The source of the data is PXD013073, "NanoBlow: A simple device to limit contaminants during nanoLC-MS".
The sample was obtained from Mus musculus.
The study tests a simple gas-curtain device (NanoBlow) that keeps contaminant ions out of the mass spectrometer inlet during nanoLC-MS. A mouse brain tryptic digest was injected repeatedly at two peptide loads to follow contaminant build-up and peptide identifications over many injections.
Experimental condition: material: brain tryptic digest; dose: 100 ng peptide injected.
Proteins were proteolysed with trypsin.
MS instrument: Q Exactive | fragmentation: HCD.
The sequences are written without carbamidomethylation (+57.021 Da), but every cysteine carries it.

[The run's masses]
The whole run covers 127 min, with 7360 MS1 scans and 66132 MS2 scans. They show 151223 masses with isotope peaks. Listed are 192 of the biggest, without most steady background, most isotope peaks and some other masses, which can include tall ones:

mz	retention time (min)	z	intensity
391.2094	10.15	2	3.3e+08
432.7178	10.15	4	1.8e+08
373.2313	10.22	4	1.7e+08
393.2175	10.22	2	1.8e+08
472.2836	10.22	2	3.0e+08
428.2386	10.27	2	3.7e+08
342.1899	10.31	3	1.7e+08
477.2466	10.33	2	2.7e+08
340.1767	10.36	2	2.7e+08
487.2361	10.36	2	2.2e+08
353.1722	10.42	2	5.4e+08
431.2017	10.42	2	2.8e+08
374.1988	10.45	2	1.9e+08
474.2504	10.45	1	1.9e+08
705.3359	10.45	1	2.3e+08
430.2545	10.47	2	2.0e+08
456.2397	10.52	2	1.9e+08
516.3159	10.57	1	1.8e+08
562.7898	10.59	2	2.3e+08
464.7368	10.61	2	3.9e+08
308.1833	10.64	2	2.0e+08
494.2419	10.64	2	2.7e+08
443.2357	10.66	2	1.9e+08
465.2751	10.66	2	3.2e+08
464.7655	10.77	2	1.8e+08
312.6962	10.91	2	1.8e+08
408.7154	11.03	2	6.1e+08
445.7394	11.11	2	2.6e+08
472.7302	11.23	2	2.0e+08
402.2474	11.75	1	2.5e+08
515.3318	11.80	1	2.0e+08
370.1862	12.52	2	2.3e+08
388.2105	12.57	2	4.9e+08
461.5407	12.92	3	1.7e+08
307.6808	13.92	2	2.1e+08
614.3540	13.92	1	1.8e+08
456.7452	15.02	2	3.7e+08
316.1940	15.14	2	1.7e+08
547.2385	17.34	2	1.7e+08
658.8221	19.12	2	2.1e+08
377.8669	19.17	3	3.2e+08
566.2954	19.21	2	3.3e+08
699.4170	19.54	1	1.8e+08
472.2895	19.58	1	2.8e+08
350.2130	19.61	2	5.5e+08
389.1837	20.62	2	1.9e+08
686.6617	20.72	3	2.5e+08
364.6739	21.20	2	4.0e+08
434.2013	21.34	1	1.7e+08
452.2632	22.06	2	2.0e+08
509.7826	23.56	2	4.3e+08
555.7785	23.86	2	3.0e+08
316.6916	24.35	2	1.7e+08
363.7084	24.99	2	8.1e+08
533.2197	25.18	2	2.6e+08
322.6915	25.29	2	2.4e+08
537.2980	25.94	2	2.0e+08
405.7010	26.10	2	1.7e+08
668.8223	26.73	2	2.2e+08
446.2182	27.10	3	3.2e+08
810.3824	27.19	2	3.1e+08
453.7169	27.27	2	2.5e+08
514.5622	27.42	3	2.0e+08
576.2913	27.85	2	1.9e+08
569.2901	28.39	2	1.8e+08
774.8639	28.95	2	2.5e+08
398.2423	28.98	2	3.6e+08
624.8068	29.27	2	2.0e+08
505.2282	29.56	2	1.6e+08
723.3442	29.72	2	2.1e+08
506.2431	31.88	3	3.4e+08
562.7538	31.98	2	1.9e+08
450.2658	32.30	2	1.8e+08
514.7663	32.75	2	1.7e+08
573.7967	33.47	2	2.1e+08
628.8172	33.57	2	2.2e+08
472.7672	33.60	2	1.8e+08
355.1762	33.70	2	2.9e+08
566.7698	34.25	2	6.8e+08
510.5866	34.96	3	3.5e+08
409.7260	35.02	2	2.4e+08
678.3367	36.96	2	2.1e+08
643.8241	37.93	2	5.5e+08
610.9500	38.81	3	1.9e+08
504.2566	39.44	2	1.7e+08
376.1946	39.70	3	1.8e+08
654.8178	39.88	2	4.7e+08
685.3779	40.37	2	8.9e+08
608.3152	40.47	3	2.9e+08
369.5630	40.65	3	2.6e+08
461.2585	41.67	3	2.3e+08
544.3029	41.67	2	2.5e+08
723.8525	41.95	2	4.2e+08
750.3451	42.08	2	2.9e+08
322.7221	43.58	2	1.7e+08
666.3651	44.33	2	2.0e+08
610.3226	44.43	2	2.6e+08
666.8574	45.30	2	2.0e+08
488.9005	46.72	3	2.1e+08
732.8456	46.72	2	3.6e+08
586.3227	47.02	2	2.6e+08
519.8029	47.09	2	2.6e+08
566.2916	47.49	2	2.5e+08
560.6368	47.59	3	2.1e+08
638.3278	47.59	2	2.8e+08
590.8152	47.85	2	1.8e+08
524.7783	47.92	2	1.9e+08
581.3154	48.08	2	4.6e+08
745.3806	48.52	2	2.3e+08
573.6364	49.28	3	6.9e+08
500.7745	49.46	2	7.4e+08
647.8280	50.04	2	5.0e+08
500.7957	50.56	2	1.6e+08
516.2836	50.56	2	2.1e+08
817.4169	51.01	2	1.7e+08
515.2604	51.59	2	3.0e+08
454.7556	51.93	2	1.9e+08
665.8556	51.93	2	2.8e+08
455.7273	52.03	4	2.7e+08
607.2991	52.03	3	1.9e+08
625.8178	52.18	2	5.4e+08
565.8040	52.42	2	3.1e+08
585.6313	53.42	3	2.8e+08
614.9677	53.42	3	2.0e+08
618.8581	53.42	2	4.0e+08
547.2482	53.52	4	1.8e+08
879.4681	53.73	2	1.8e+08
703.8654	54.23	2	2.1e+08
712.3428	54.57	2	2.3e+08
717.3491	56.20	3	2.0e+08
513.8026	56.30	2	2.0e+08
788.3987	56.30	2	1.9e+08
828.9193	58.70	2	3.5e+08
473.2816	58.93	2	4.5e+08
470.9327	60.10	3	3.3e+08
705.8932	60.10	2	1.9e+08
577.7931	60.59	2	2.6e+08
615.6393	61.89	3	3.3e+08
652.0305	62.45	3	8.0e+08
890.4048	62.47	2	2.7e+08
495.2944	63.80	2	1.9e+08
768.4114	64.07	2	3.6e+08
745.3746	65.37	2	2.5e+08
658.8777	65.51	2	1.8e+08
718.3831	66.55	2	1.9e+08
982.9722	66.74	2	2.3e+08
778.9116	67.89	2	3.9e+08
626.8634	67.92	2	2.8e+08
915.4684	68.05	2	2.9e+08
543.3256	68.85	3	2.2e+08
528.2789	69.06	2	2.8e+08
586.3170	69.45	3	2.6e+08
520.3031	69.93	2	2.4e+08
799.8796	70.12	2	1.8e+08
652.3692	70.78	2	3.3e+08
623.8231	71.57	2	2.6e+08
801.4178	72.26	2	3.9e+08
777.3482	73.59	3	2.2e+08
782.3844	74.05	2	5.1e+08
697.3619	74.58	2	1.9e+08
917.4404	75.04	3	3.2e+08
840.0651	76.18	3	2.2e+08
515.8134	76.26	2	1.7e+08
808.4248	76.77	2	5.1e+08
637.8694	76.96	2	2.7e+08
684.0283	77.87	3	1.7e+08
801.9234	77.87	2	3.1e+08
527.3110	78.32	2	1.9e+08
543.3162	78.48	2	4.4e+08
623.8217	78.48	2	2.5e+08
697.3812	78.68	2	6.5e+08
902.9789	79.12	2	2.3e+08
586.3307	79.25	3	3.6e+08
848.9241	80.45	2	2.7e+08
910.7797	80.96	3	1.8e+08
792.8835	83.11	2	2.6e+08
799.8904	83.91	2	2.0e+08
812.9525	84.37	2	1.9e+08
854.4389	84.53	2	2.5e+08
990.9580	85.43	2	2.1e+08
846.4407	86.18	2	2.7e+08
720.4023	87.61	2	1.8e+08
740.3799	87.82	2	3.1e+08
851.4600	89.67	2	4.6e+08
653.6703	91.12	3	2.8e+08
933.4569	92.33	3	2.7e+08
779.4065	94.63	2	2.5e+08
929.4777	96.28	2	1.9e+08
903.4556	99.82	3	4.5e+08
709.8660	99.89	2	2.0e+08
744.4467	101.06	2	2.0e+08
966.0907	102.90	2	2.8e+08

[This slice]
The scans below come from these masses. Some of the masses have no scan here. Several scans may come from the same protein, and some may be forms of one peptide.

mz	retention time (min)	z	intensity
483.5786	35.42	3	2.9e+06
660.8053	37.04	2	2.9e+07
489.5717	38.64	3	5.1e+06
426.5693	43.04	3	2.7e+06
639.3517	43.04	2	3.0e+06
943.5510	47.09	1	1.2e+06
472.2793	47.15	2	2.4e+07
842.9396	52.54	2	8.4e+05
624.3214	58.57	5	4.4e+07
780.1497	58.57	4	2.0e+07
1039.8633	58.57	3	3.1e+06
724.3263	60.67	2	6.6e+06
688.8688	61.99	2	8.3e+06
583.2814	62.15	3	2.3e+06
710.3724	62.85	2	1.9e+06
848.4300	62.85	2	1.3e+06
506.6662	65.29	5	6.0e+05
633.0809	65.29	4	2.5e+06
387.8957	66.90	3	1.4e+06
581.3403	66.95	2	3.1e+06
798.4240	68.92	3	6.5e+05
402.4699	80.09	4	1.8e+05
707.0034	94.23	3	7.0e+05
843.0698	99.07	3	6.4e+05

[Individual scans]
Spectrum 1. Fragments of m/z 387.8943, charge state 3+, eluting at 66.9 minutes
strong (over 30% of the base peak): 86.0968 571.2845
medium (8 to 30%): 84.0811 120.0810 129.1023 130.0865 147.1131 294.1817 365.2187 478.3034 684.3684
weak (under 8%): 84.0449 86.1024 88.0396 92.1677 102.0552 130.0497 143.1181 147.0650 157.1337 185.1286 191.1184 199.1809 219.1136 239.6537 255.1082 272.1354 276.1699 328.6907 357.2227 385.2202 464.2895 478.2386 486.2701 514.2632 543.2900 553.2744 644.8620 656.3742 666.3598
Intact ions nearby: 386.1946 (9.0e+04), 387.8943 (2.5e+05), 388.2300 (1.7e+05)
Leading candidate: DRLEGLLAFK
Estimated confidence: near certain
Alternative assignments: none in contention
Source protein: Methylglutaconyl-CoA hydratase, mitochondrial (Auh, Q9JLZ3)
Marked peaks: 84.04 Imm-E-H2O | 84.08 Imm-K-NH3 | 86.10 Imm-L/I | 88.04 a1 | 102.06 Imm-E | 120.08 Imm-F | 129.10 y1-H2O | 130.09 y1-NH3 | 147.11 y1 | 157.13 internal LA-CO | 185.13 internal LA | 191.12 internal AF-CO | 219.11 internal AF | 239.65 y4^2 | 255.11 b2-NH3 | 272.14 b2 | 276.17 y2-H2O | 294.18 y2 | 357.22 a3 | 365.22 y3 | 385.22 b3 | 478.30 y4 | 486.27 a4 | 514.26 b4 | 543.29 a5 | 553.27 b5-H2O | 571.28 b5 | 656.37 a6 | 666.36 b6-H2O | 684.37 b6

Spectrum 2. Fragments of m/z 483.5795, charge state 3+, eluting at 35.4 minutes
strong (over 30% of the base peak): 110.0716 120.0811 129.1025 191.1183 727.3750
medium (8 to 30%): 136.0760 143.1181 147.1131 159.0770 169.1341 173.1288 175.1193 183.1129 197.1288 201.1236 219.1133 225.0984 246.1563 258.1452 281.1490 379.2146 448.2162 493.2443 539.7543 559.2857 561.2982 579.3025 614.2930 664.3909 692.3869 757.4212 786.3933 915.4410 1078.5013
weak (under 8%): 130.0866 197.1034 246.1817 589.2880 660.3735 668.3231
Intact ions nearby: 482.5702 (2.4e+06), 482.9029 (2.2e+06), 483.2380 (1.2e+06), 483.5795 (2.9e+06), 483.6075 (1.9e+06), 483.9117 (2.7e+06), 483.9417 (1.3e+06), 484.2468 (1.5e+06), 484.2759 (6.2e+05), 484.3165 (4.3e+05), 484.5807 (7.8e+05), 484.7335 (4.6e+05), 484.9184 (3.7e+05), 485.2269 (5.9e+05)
Leading candidate: LSAVYEGHVSCVK
Estimated confidence: near certain
Alternative assignments: none in contention
Source protein: Myotrophin (Mtpn, P62774)
Marked peaks: 110.07 Imm-H | 129.10 y1-H2O | 130.09 y1-NH3 | 136.08 Imm-Y | 147.11 y1 | 173.13 a2 | 183.11 b2-H2O | 201.12 b2 | 246.18 y2 | 258.15 internal SAV | 493.24 y4 | 539.75 y9^2 | 589.29 y10^2 | 668.32 y12^2 | 786.39 y7 | 915.44 y8 | 1078.50 y9

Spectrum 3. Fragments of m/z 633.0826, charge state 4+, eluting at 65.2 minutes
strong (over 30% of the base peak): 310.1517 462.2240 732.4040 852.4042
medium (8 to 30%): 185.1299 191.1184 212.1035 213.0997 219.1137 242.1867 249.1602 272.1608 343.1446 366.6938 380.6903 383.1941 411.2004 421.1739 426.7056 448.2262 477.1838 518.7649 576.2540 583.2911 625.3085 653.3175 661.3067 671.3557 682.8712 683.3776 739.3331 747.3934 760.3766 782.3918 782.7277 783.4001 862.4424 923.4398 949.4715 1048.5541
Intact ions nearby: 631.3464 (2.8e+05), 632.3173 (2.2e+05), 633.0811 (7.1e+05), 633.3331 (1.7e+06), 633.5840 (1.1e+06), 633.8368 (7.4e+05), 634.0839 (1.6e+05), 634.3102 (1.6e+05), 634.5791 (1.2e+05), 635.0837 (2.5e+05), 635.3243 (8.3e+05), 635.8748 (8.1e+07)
Leading candidate: ALSDHHVYLEGTLLKPNMVTPGH
Estimated confidence: near certain
Alternative assignments: none in contention
Source protein: Fructose-bisphosphate aldolase A (Aldoa, P05064) (or a close relative)
Marked peaks: 185.13 b2 | 212.10 internal PN | 213.10 y2 | 242.19 internal LK | 272.16 b3 | 310.15 y3 | 343.14 internal PNM | 380.69 b7^2 | 411.20 y4 | 426.71 y8^2 | 462.22 b8^2 | 477.18 internal SDHH | 518.76 b9^2 | 583.29 b10^2 | 653.32 b12-H2O^2 | 661.31 b6 | 682.87 y13^2 | 683.38 y13^2 isotope | 747.39 y14^2 | 760.38 b7 | 782.39 y21^3 | 782.73 y21^3 isotope | 852.40 y8 | 923.44 b8

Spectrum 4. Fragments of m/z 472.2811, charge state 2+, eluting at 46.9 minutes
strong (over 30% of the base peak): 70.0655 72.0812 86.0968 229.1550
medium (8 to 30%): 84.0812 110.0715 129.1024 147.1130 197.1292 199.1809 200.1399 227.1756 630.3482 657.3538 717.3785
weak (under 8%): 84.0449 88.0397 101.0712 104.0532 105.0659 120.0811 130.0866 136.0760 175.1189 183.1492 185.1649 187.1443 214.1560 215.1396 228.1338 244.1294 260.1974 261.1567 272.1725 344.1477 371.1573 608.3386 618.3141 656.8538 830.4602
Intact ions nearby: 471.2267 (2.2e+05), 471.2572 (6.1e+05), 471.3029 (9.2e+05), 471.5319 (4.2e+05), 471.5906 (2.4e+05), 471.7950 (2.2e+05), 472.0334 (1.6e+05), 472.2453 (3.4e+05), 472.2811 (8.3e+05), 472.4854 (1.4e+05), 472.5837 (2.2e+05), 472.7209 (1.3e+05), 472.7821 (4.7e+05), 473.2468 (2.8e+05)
Leading candidate: LLVEDLNK
Estimated confidence: near certain
Alternative assignments: none in contention
Source protein: Zinc transporter ZIP10 (Slc39a10, Q6P5F6)
Marked peaks: 72.08 Imm-V | 84.04 Imm-E-H2O | 84.08 Imm-K-NH3 | 86.10 Imm-L/I | 88.04 Imm-D | 129.10 y1-H2O | 130.09 y1-NH3 | 147.11 y1 | 199.18 a2 | 200.14 internal LN-CO | 227.18 b2 | 228.13 internal LN | 244.13 y2-NH3 | 261.16 y2 | 344.15 internal VED | 618.31 y5 | 717.38 y6 | 830.46 y7

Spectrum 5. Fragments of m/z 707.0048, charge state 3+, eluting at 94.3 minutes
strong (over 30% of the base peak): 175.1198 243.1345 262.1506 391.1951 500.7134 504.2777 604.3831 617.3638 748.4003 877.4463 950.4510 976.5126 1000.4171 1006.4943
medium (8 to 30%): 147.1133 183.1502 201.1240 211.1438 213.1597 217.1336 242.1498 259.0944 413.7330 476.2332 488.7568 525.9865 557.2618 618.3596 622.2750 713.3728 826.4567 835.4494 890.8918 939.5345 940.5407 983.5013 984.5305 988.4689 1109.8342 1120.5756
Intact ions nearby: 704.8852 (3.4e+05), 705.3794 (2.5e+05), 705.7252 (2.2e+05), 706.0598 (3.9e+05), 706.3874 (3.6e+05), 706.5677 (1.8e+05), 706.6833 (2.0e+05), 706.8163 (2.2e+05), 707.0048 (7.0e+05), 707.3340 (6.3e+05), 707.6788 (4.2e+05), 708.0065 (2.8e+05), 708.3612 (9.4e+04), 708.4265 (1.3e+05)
Leading candidate: LHCDPTFELEEMILESR
Estimated confidence: near certain
Alternative assignments: none in contention
Source protein: Serine/threonine-protein kinase 32C (Stk32c, Q8QZV4)
Marked peaks: 175.12 y1 | 243.13 internal EL | 259.09 internal EE | 262.15 y2 | 391.20 y3 | 500.71 b8^2 | 504.28 y4 | 557.26 b9^2 | 617.36 y5 | 748.40 y6 | 877.45 y7 | 988.47 y8-H2O | 1000.42 b8 | 1006.49 y8

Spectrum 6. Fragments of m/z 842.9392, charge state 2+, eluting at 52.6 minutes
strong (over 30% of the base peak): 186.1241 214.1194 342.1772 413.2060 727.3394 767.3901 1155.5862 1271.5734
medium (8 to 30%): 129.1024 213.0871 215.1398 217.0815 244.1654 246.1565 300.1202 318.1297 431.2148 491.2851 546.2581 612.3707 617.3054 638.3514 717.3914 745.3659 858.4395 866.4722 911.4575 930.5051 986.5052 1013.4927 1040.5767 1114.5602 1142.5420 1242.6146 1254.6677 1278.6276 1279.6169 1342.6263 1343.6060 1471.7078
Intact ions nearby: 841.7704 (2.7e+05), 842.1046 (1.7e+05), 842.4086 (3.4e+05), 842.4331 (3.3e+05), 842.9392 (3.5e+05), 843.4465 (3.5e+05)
Leading candidate: LESLQQQLQAANDAR
Estimated confidence: near certain
Alternative assignments: none in contention
Source protein: Nuclear mitotic apparatus protein 1 (Numa1, E9Q7G0)
Marked peaks: 215.14 a2 | 246.16 y2 | 546.26 y5 | 617.31 y6 | 727.34 y7-H2O | 745.37 y7 | 858.44 y8 | 986.51 y9 | 1114.56 y10 | 1242.61 y11
Probable co-eluting peptide: NVQAEEM(ox)VEFSSGLK/2 at m/z 842.40, with 214.12 b2 | 342.18 b3 | 491.29 y5 | 638.35 y6 | 767.39 y7 | 1013.49 y9 | 1142.54 y10 | 1342.63 y12

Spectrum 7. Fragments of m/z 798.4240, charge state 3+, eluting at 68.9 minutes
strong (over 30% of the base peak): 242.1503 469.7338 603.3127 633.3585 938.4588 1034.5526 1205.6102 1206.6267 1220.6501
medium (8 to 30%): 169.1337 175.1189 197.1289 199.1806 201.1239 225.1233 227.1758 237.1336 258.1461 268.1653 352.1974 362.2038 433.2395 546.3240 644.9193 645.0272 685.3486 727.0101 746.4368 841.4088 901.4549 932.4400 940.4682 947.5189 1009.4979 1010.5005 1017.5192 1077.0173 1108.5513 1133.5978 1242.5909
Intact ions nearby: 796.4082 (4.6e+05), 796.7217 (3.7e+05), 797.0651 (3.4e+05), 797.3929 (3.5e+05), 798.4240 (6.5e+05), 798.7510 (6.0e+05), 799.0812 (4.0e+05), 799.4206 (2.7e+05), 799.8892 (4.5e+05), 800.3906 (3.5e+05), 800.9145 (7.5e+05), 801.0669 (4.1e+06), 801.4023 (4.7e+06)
Leading candidate: LQLGSSLDSSNASVSSNLSLASQK
Estimated confidence: very likely
Alternative assignments: none in contention
Source protein: Calcium/calmodulin-dependent protein kinase type 1D (Camk1d, Q8BW96)
Marked peaks: 201.12 internal SL | 225.12 b2-NH3 | 242.15 b2 | 258.15 y2-NH3 | 362.20 y3 | 433.24 y4 | 546.32 y5 | 633.36 y6 | 746.44 y7 | 901.45 b9 | 947.52 y9 | 1017.52 y10-NH3 | 1034.55 y10 | 1220.65 y12 | 1242.59 b13-H2O

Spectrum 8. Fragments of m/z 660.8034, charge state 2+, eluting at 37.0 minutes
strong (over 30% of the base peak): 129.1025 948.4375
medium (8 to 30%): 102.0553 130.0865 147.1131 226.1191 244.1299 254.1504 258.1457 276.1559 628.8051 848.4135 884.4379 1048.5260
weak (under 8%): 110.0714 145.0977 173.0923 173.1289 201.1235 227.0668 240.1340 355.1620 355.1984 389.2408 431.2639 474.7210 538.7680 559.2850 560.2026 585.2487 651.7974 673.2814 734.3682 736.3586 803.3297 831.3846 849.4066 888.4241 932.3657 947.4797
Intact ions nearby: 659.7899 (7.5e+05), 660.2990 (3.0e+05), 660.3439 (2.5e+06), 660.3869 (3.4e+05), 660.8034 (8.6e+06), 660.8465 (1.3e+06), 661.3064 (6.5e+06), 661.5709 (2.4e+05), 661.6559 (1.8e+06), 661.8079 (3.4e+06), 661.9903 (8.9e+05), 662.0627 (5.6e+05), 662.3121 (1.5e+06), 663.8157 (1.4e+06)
Leading candidate: TVTEQN(-nh3)M(ox)EIEK
Estimated confidence: toss-up
Alternative assignments: TVTEQ(-nh3)NM(ox)EIEK (long shot)
The site of the modification is ambiguous.
Source protein: Sodium channel and clathrin linker 1 (Sclt1, G5E861), if the peptide is right
Marked peaks, taking the likeliest candidate: 102.06 Imm-E | 129.10 y1-H2O | 130.09 y1-NH3 | 147.11 y1 | 173.13 a2 | 201.12 b2 | 258.15 y2-H2O | 276.16 y2 | 389.24 y3 | 628.81 precursor-CH4SO^2 | 651.80 precursor-H2O^2 | 803.33 b7 | 932.37 b8

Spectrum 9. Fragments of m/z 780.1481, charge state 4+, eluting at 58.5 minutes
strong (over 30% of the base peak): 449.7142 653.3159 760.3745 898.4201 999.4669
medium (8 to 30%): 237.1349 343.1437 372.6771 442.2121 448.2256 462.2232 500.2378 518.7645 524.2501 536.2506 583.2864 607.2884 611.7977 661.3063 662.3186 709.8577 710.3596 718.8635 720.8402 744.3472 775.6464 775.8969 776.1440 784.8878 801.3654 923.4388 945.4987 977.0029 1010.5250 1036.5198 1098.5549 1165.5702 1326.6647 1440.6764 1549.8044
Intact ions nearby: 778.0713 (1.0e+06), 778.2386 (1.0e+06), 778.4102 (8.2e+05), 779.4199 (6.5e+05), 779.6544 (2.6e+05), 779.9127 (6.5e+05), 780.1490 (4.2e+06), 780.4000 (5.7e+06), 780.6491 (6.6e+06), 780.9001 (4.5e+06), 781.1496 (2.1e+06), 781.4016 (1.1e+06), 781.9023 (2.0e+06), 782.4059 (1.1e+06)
Compared with scan 3, the neutral mass is about 588.26 Da heavier. Recurring here: scan 3's b6, b7, b8, b8^2, b9^2 and b10^2. Moved by the same mass, divided by the ion's charge: that scan's y2 to 801.37 (y7 here), y3 to 898.42 (y8 here), y4 to 999.47 (y9 here), y8 to 1440.68 (y13 here), y8^2 to 720.84 (y13^2 here).
Leading candidate: ALSDHHVYLEGTLLKPNMVTPGHACTQK
Estimated confidence: near certain
Alternative assignments: none in contention
Source protein: Fructose-bisphosphate aldolase A (Aldoa, P05064)
Marked peaks: 237.13 internal HV | 343.14 internal PNM | 372.68 y6^2 | 442.21 internal PNMV | 449.71 y8^2 | 462.22 b8^2 | 500.24 y9^2 | 518.76 b9^2 | 524.25 b5 | 536.25 y4 | 583.29 b10^2 | 607.29 y5 | 611.80 b11^2 | 653.32 b12-H2O^2 | 661.31 b6 | 662.32 b12^2 | 709.86 b13-H2O^2 | 710.36 b13-H2O^2 isotope | 718.86 b13^2 | 720.84 y13^2 | 744.35 y6 | 760.37 b7 | 775.65 precursor-H2O^4 | 775.90 precursor-NH3^4 | 776.14 precursor-NH3^4 isotope | 784.89 y14^2 | 801.37 y7 | 898.42 y8 | 923.44 b8 | 977.00 y18^2 | 999.47 y9 | 1010.53 b18^2 | 1036.52 b9 | 1165.57 b10 | 1440.68 y13 | 1549.80 b14

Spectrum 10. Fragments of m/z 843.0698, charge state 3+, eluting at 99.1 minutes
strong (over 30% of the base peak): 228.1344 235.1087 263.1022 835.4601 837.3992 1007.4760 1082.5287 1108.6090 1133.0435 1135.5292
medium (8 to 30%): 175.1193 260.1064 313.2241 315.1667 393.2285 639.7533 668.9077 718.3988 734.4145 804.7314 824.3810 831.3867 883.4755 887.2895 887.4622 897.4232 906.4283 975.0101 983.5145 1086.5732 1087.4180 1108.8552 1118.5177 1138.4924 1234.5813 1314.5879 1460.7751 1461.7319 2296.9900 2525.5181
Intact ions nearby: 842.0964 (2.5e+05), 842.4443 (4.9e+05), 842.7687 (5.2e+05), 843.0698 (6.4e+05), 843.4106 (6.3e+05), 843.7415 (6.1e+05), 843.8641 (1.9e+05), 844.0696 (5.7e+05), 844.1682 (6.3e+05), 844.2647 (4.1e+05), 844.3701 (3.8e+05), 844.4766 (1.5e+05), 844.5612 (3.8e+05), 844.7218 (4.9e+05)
Leading candidate: DFTSEQIDEILQNHTEIVFAR with a sodium ion in place of a proton (+21.982 Da); the site is not settled
Estimated confidence: toss-up
Alternative assignments: none in contention
Source protein: Sodium/potassium-transporting ATPase subunit alpha-3 (Atp1a3, Q6PIC6), if the peptide is right
Marked peaks: 175.12 y1 | 235.11 a2 | 263.10 b2 | 393.23 y3 | 734.41 y6 | 804.73 y20^3 | 835.46 y7 | 837.40 precursor-NH3^3 | 1082.53 y18^2 | 1086.57 y9 | 1087.42 b9 | 1133.04 y19^2

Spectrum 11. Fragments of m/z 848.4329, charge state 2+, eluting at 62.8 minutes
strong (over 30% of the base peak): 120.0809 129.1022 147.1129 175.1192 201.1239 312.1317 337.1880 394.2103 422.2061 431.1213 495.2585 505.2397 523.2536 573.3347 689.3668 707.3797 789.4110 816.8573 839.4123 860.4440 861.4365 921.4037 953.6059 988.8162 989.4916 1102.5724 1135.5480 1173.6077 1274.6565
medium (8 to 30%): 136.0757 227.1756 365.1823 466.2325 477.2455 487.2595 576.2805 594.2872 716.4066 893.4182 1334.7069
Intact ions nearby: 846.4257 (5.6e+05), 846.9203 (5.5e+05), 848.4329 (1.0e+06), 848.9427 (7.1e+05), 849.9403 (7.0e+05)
Leading candidate: GPD(-h2o)GLTALEATDNQAIK
Estimated confidence: likely
Alternative assignments: none in contention
Source protein: Myotrophin (Mtpn, P62774), if the peptide is right
Marked peaks: 129.10 y1-H2O | 147.11 y1 | 365.18 internal PD(-h2o)GL | 394.21 a5 | 422.21 b5 | 466.23 internal PD(-h2o)GLT | 495.26 a6 | 505.24 b6-H2O | 523.25 b6 | 573.33 y5 | 576.28 b7-H2O | 594.29 b7 | 689.37 b8-H2O | 707.38 b8 | 789.41 y7 | 860.44 y8 | 989.49 y9 | 1102.57 y10 | 1173.61 y11 | 1274.66 y12

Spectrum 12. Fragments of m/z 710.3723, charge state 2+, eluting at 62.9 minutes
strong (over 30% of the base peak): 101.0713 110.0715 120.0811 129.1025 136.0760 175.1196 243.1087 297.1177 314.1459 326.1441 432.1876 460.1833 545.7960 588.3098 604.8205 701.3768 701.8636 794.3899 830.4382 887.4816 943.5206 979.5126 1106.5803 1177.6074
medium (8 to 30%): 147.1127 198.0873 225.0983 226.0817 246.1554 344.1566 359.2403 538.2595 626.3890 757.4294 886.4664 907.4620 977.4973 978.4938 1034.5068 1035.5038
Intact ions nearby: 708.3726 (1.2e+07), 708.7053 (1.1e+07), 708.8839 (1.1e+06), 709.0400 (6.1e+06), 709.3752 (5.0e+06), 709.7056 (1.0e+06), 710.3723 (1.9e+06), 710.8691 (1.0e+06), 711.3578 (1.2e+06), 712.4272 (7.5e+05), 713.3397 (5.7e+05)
Leading candidate: QNAYLELGGLGER
Estimated confidence: toss-up
Alternative assignments: QNAYIELGGLGER (toss-up)
I/L variants: identical fragment masses.
Source protein: Sodium/potassium-transporting ATPase subunit alpha-3 (Atp1a3, Q6PIC6) (or a close relative)
Marked peaks, taking the likeliest candidate: 101.07 a1 | 136.08 Imm-Y | 175.12 y1 | 225.10 b2-H2O | 226.08 b2-NH3 | 243.11 b2 | 297.12 b3-NH3 | 314.15 b3 | 344.16 y3-NH3 | 460.18 b4-NH3 | 588.31 y6 | 830.44 y8 | 943.52 y9 | 1106.58 y10

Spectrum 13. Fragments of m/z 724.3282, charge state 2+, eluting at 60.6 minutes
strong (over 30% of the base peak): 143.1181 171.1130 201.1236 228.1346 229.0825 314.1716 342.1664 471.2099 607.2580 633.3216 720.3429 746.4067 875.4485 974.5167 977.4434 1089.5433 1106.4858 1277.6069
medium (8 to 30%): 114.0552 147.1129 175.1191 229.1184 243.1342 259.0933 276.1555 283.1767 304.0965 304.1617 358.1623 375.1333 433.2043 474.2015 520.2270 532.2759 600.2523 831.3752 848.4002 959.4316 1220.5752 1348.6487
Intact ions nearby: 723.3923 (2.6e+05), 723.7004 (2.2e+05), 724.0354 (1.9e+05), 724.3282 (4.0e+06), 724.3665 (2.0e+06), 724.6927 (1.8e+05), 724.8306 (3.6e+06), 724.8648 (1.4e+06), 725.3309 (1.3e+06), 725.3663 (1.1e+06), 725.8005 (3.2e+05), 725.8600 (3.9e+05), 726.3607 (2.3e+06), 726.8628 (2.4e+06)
Leading candidate: (ac)-ADLEEQLSDEEK
Estimated confidence: near certain
Alternative assignments: none in contention
Source protein: F-actin-capping protein subunit alpha-2 (Capza2, P47754)
Marked peaks: 114.06 b1 | 147.11 y1 | 229.08 b2 | 276.16 y2 | 314.17 a3 | 342.17 b3 | 358.16 internal DLE | 471.21 b4 | 520.23 y4 | 600.25 b5 | 607.26 y5 | 720.34 y6 | 831.38 y7-NH3 | 848.40 y7 | 959.43 y8-H2O | 977.44 y8 | 1106.49 y9
Probable co-eluting peptide: VAGMDVELTVEER/2 at m/z 724.35, with 171.11 b2 | 175.12 y1 | 228.13 b3 | 304.16 y2 | 433.20 y3 | 474.20 b5 | 532.28 y4 | 633.32 y5 | 746.41 y6 | 875.45 y7 | 974.52 y8 | 1089.54 y9 | 1277.61 y11 | 1348.65 y12

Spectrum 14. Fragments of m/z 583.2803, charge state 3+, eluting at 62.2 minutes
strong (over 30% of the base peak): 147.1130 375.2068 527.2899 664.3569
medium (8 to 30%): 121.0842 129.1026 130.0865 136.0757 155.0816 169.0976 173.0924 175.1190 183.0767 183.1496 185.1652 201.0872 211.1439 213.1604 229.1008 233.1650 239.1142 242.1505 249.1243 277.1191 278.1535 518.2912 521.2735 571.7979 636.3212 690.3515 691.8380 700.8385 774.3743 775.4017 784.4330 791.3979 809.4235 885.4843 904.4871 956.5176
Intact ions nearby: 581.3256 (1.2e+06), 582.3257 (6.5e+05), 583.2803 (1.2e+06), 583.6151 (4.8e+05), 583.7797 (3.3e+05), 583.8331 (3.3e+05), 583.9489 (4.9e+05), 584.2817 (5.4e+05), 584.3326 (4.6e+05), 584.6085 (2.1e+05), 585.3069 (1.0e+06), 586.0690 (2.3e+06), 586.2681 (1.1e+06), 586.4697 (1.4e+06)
Leading candidate: EAFEETHLTSLDPMK
Estimated confidence: near certain
Alternative assignments: none in contention
Source protein: Pyridoxine-5'-phosphate oxidase (Pnpo, Q91XF0)
Marked peaks: 129.10 y1-H2O | 130.09 y1-NH3 | 147.11 y1 | 173.09 a2 | 183.08 b2-H2O | 201.09 b2 | 229.10 internal PM | 239.11 internal TH | 249.12 internal FE-CO | 277.12 internal FE | 278.15 y2 | 375.21 y3 | 521.27 y9^2 | 571.80 y10^2 | 636.32 y11^2 | 690.35 y6 | 691.84 y12-H2O^2 | 700.84 y12^2 | 774.37 y13^2 | 791.40 y7 | 904.49 y8

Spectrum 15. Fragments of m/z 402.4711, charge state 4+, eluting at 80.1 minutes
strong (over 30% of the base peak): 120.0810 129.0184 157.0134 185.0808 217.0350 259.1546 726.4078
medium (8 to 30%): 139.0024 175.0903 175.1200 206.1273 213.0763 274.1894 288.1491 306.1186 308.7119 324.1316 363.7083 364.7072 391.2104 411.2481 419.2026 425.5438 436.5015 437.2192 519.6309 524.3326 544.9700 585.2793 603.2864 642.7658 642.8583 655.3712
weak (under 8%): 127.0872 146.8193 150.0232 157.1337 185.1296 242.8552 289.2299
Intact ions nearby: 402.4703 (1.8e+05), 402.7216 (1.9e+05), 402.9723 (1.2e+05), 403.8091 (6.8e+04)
Leading candidate: EGHLPSFLAMIHVR
Estimated confidence: near certain
Alternative assignments: none in contention
Source protein: Asc-type amino acid transporter 1 (Slc7a10, P63115)
Marked peaks: 120.08 Imm-F | 175.12 y1 | 206.13 y3^2 | 274.19 y2 | 306.12 b3-H2O | 324.13 b3 | 363.71 y6^2 | 411.25 y3 | 419.20 b4-H2O | 437.22 b4 | 524.33 y4 | 603.29 b6-H2O | 655.37 y5 | 726.41 y6

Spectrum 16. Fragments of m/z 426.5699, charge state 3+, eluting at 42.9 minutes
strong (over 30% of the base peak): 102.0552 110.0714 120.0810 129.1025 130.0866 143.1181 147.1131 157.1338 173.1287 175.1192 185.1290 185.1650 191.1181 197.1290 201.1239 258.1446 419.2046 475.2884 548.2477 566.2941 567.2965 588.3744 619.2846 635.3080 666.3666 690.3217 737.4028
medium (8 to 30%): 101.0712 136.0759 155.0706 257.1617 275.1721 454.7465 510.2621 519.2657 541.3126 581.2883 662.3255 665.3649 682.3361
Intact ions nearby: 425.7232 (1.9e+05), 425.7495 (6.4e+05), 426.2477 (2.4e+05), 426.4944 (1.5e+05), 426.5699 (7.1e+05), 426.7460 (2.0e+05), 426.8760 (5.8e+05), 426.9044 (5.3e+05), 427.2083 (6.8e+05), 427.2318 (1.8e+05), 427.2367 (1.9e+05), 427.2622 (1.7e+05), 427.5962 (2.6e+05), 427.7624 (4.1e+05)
Leading candidate: RFDEAALSIQK
Estimated confidence: near certain
Alternative assignments: none in contention
Source protein: Gamma-soluble NSF attachment protein (Napg, Q9CWZ7)
Marked peaks: 101.07 Imm-Q | 102.06 Imm-E | 120.08 Imm-F | 129.10 y1-H2O | 130.09 y1-NH3 | 147.11 y1 | 257.16 y2-H2O | 258.14 y2-NH3 | 275.17 y2 | 419.20 b3 | 475.29 y4 | 548.25 b4 | 566.29 b10^2 | 588.37 y5 | 619.28 b5 | 662.33 a6 | 690.32 b6

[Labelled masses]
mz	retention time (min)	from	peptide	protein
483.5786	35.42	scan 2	LSAVYEGHVSCVK	Mtpn
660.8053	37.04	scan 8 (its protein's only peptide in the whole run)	TVTEQN(-nh3)M(ox)EIEK (only a guess)	Sclt1, if the peptide is right (rests on one peptide)
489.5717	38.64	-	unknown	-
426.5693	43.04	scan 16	RFDEAALSIQK	Napg
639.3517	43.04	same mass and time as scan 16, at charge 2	RFDEAALSIQK	Napg
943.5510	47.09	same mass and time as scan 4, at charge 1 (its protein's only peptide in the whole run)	LLVEDLNK	Slc39a10 (rests on one peptide)
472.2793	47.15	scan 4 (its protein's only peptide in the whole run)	LLVEDLNK	Slc39a10 (rests on one peptide)
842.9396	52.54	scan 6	LESLQQQLQAANDAR	Numa1
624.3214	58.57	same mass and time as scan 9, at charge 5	ALSDHHVYLEGTLLKPNMVTPGHACTQK	Aldoa
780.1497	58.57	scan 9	ALSDHHVYLEGTLLKPNMVTPGHACTQK	Aldoa
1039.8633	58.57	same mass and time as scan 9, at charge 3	ALSDHHVYLEGTLLKPNMVTPGHACTQK	Aldoa
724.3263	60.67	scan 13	(ac)-ADLEEQLSDEEK	Capza2
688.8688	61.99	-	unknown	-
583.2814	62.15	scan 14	EAFEETHLTSLDPMK	Pnpo
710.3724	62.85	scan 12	QNAYLELGGLGER (I or L uncertain)	Atp1a3 (or a close relative)
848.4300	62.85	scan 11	GPD(-h2o)GLTALEATDNQAIK (uncertain)	Mtpn, if the peptide is right
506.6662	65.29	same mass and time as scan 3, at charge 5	ALSDHHVYLEGTLLKPNMVTPGH	Aldoa (or a close relative)
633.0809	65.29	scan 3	ALSDHHVYLEGTLLKPNMVTPGH	Aldoa (or a close relative)
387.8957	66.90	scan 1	DRLEGLLAFK	Auh
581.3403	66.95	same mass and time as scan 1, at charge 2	DRLEGLLAFK	Auh
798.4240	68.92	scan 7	LQLGSSLDSSNASVSSNLSLASQK	Camk1d
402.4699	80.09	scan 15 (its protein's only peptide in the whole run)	EGHLPSFLAMIHVR	Slc7a10 (rests on one peptide)
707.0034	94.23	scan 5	LHCDPTFELEEMILESR	Stk32c
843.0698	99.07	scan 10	DFTSEQIDEILQNHTEIVFAR plus a sodium ion in place of a proton (+21.982 Da), site not determined (only a guess)	Atp1a3, if the peptide is right

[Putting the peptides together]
- Scans 3 and 9: 2 peptides of Fructose-bisphosphate aldolase A (Aldoa, P05064). These scans cover residues 216-243 of its 364 residues. 1 of the peptides could also come from a close relative.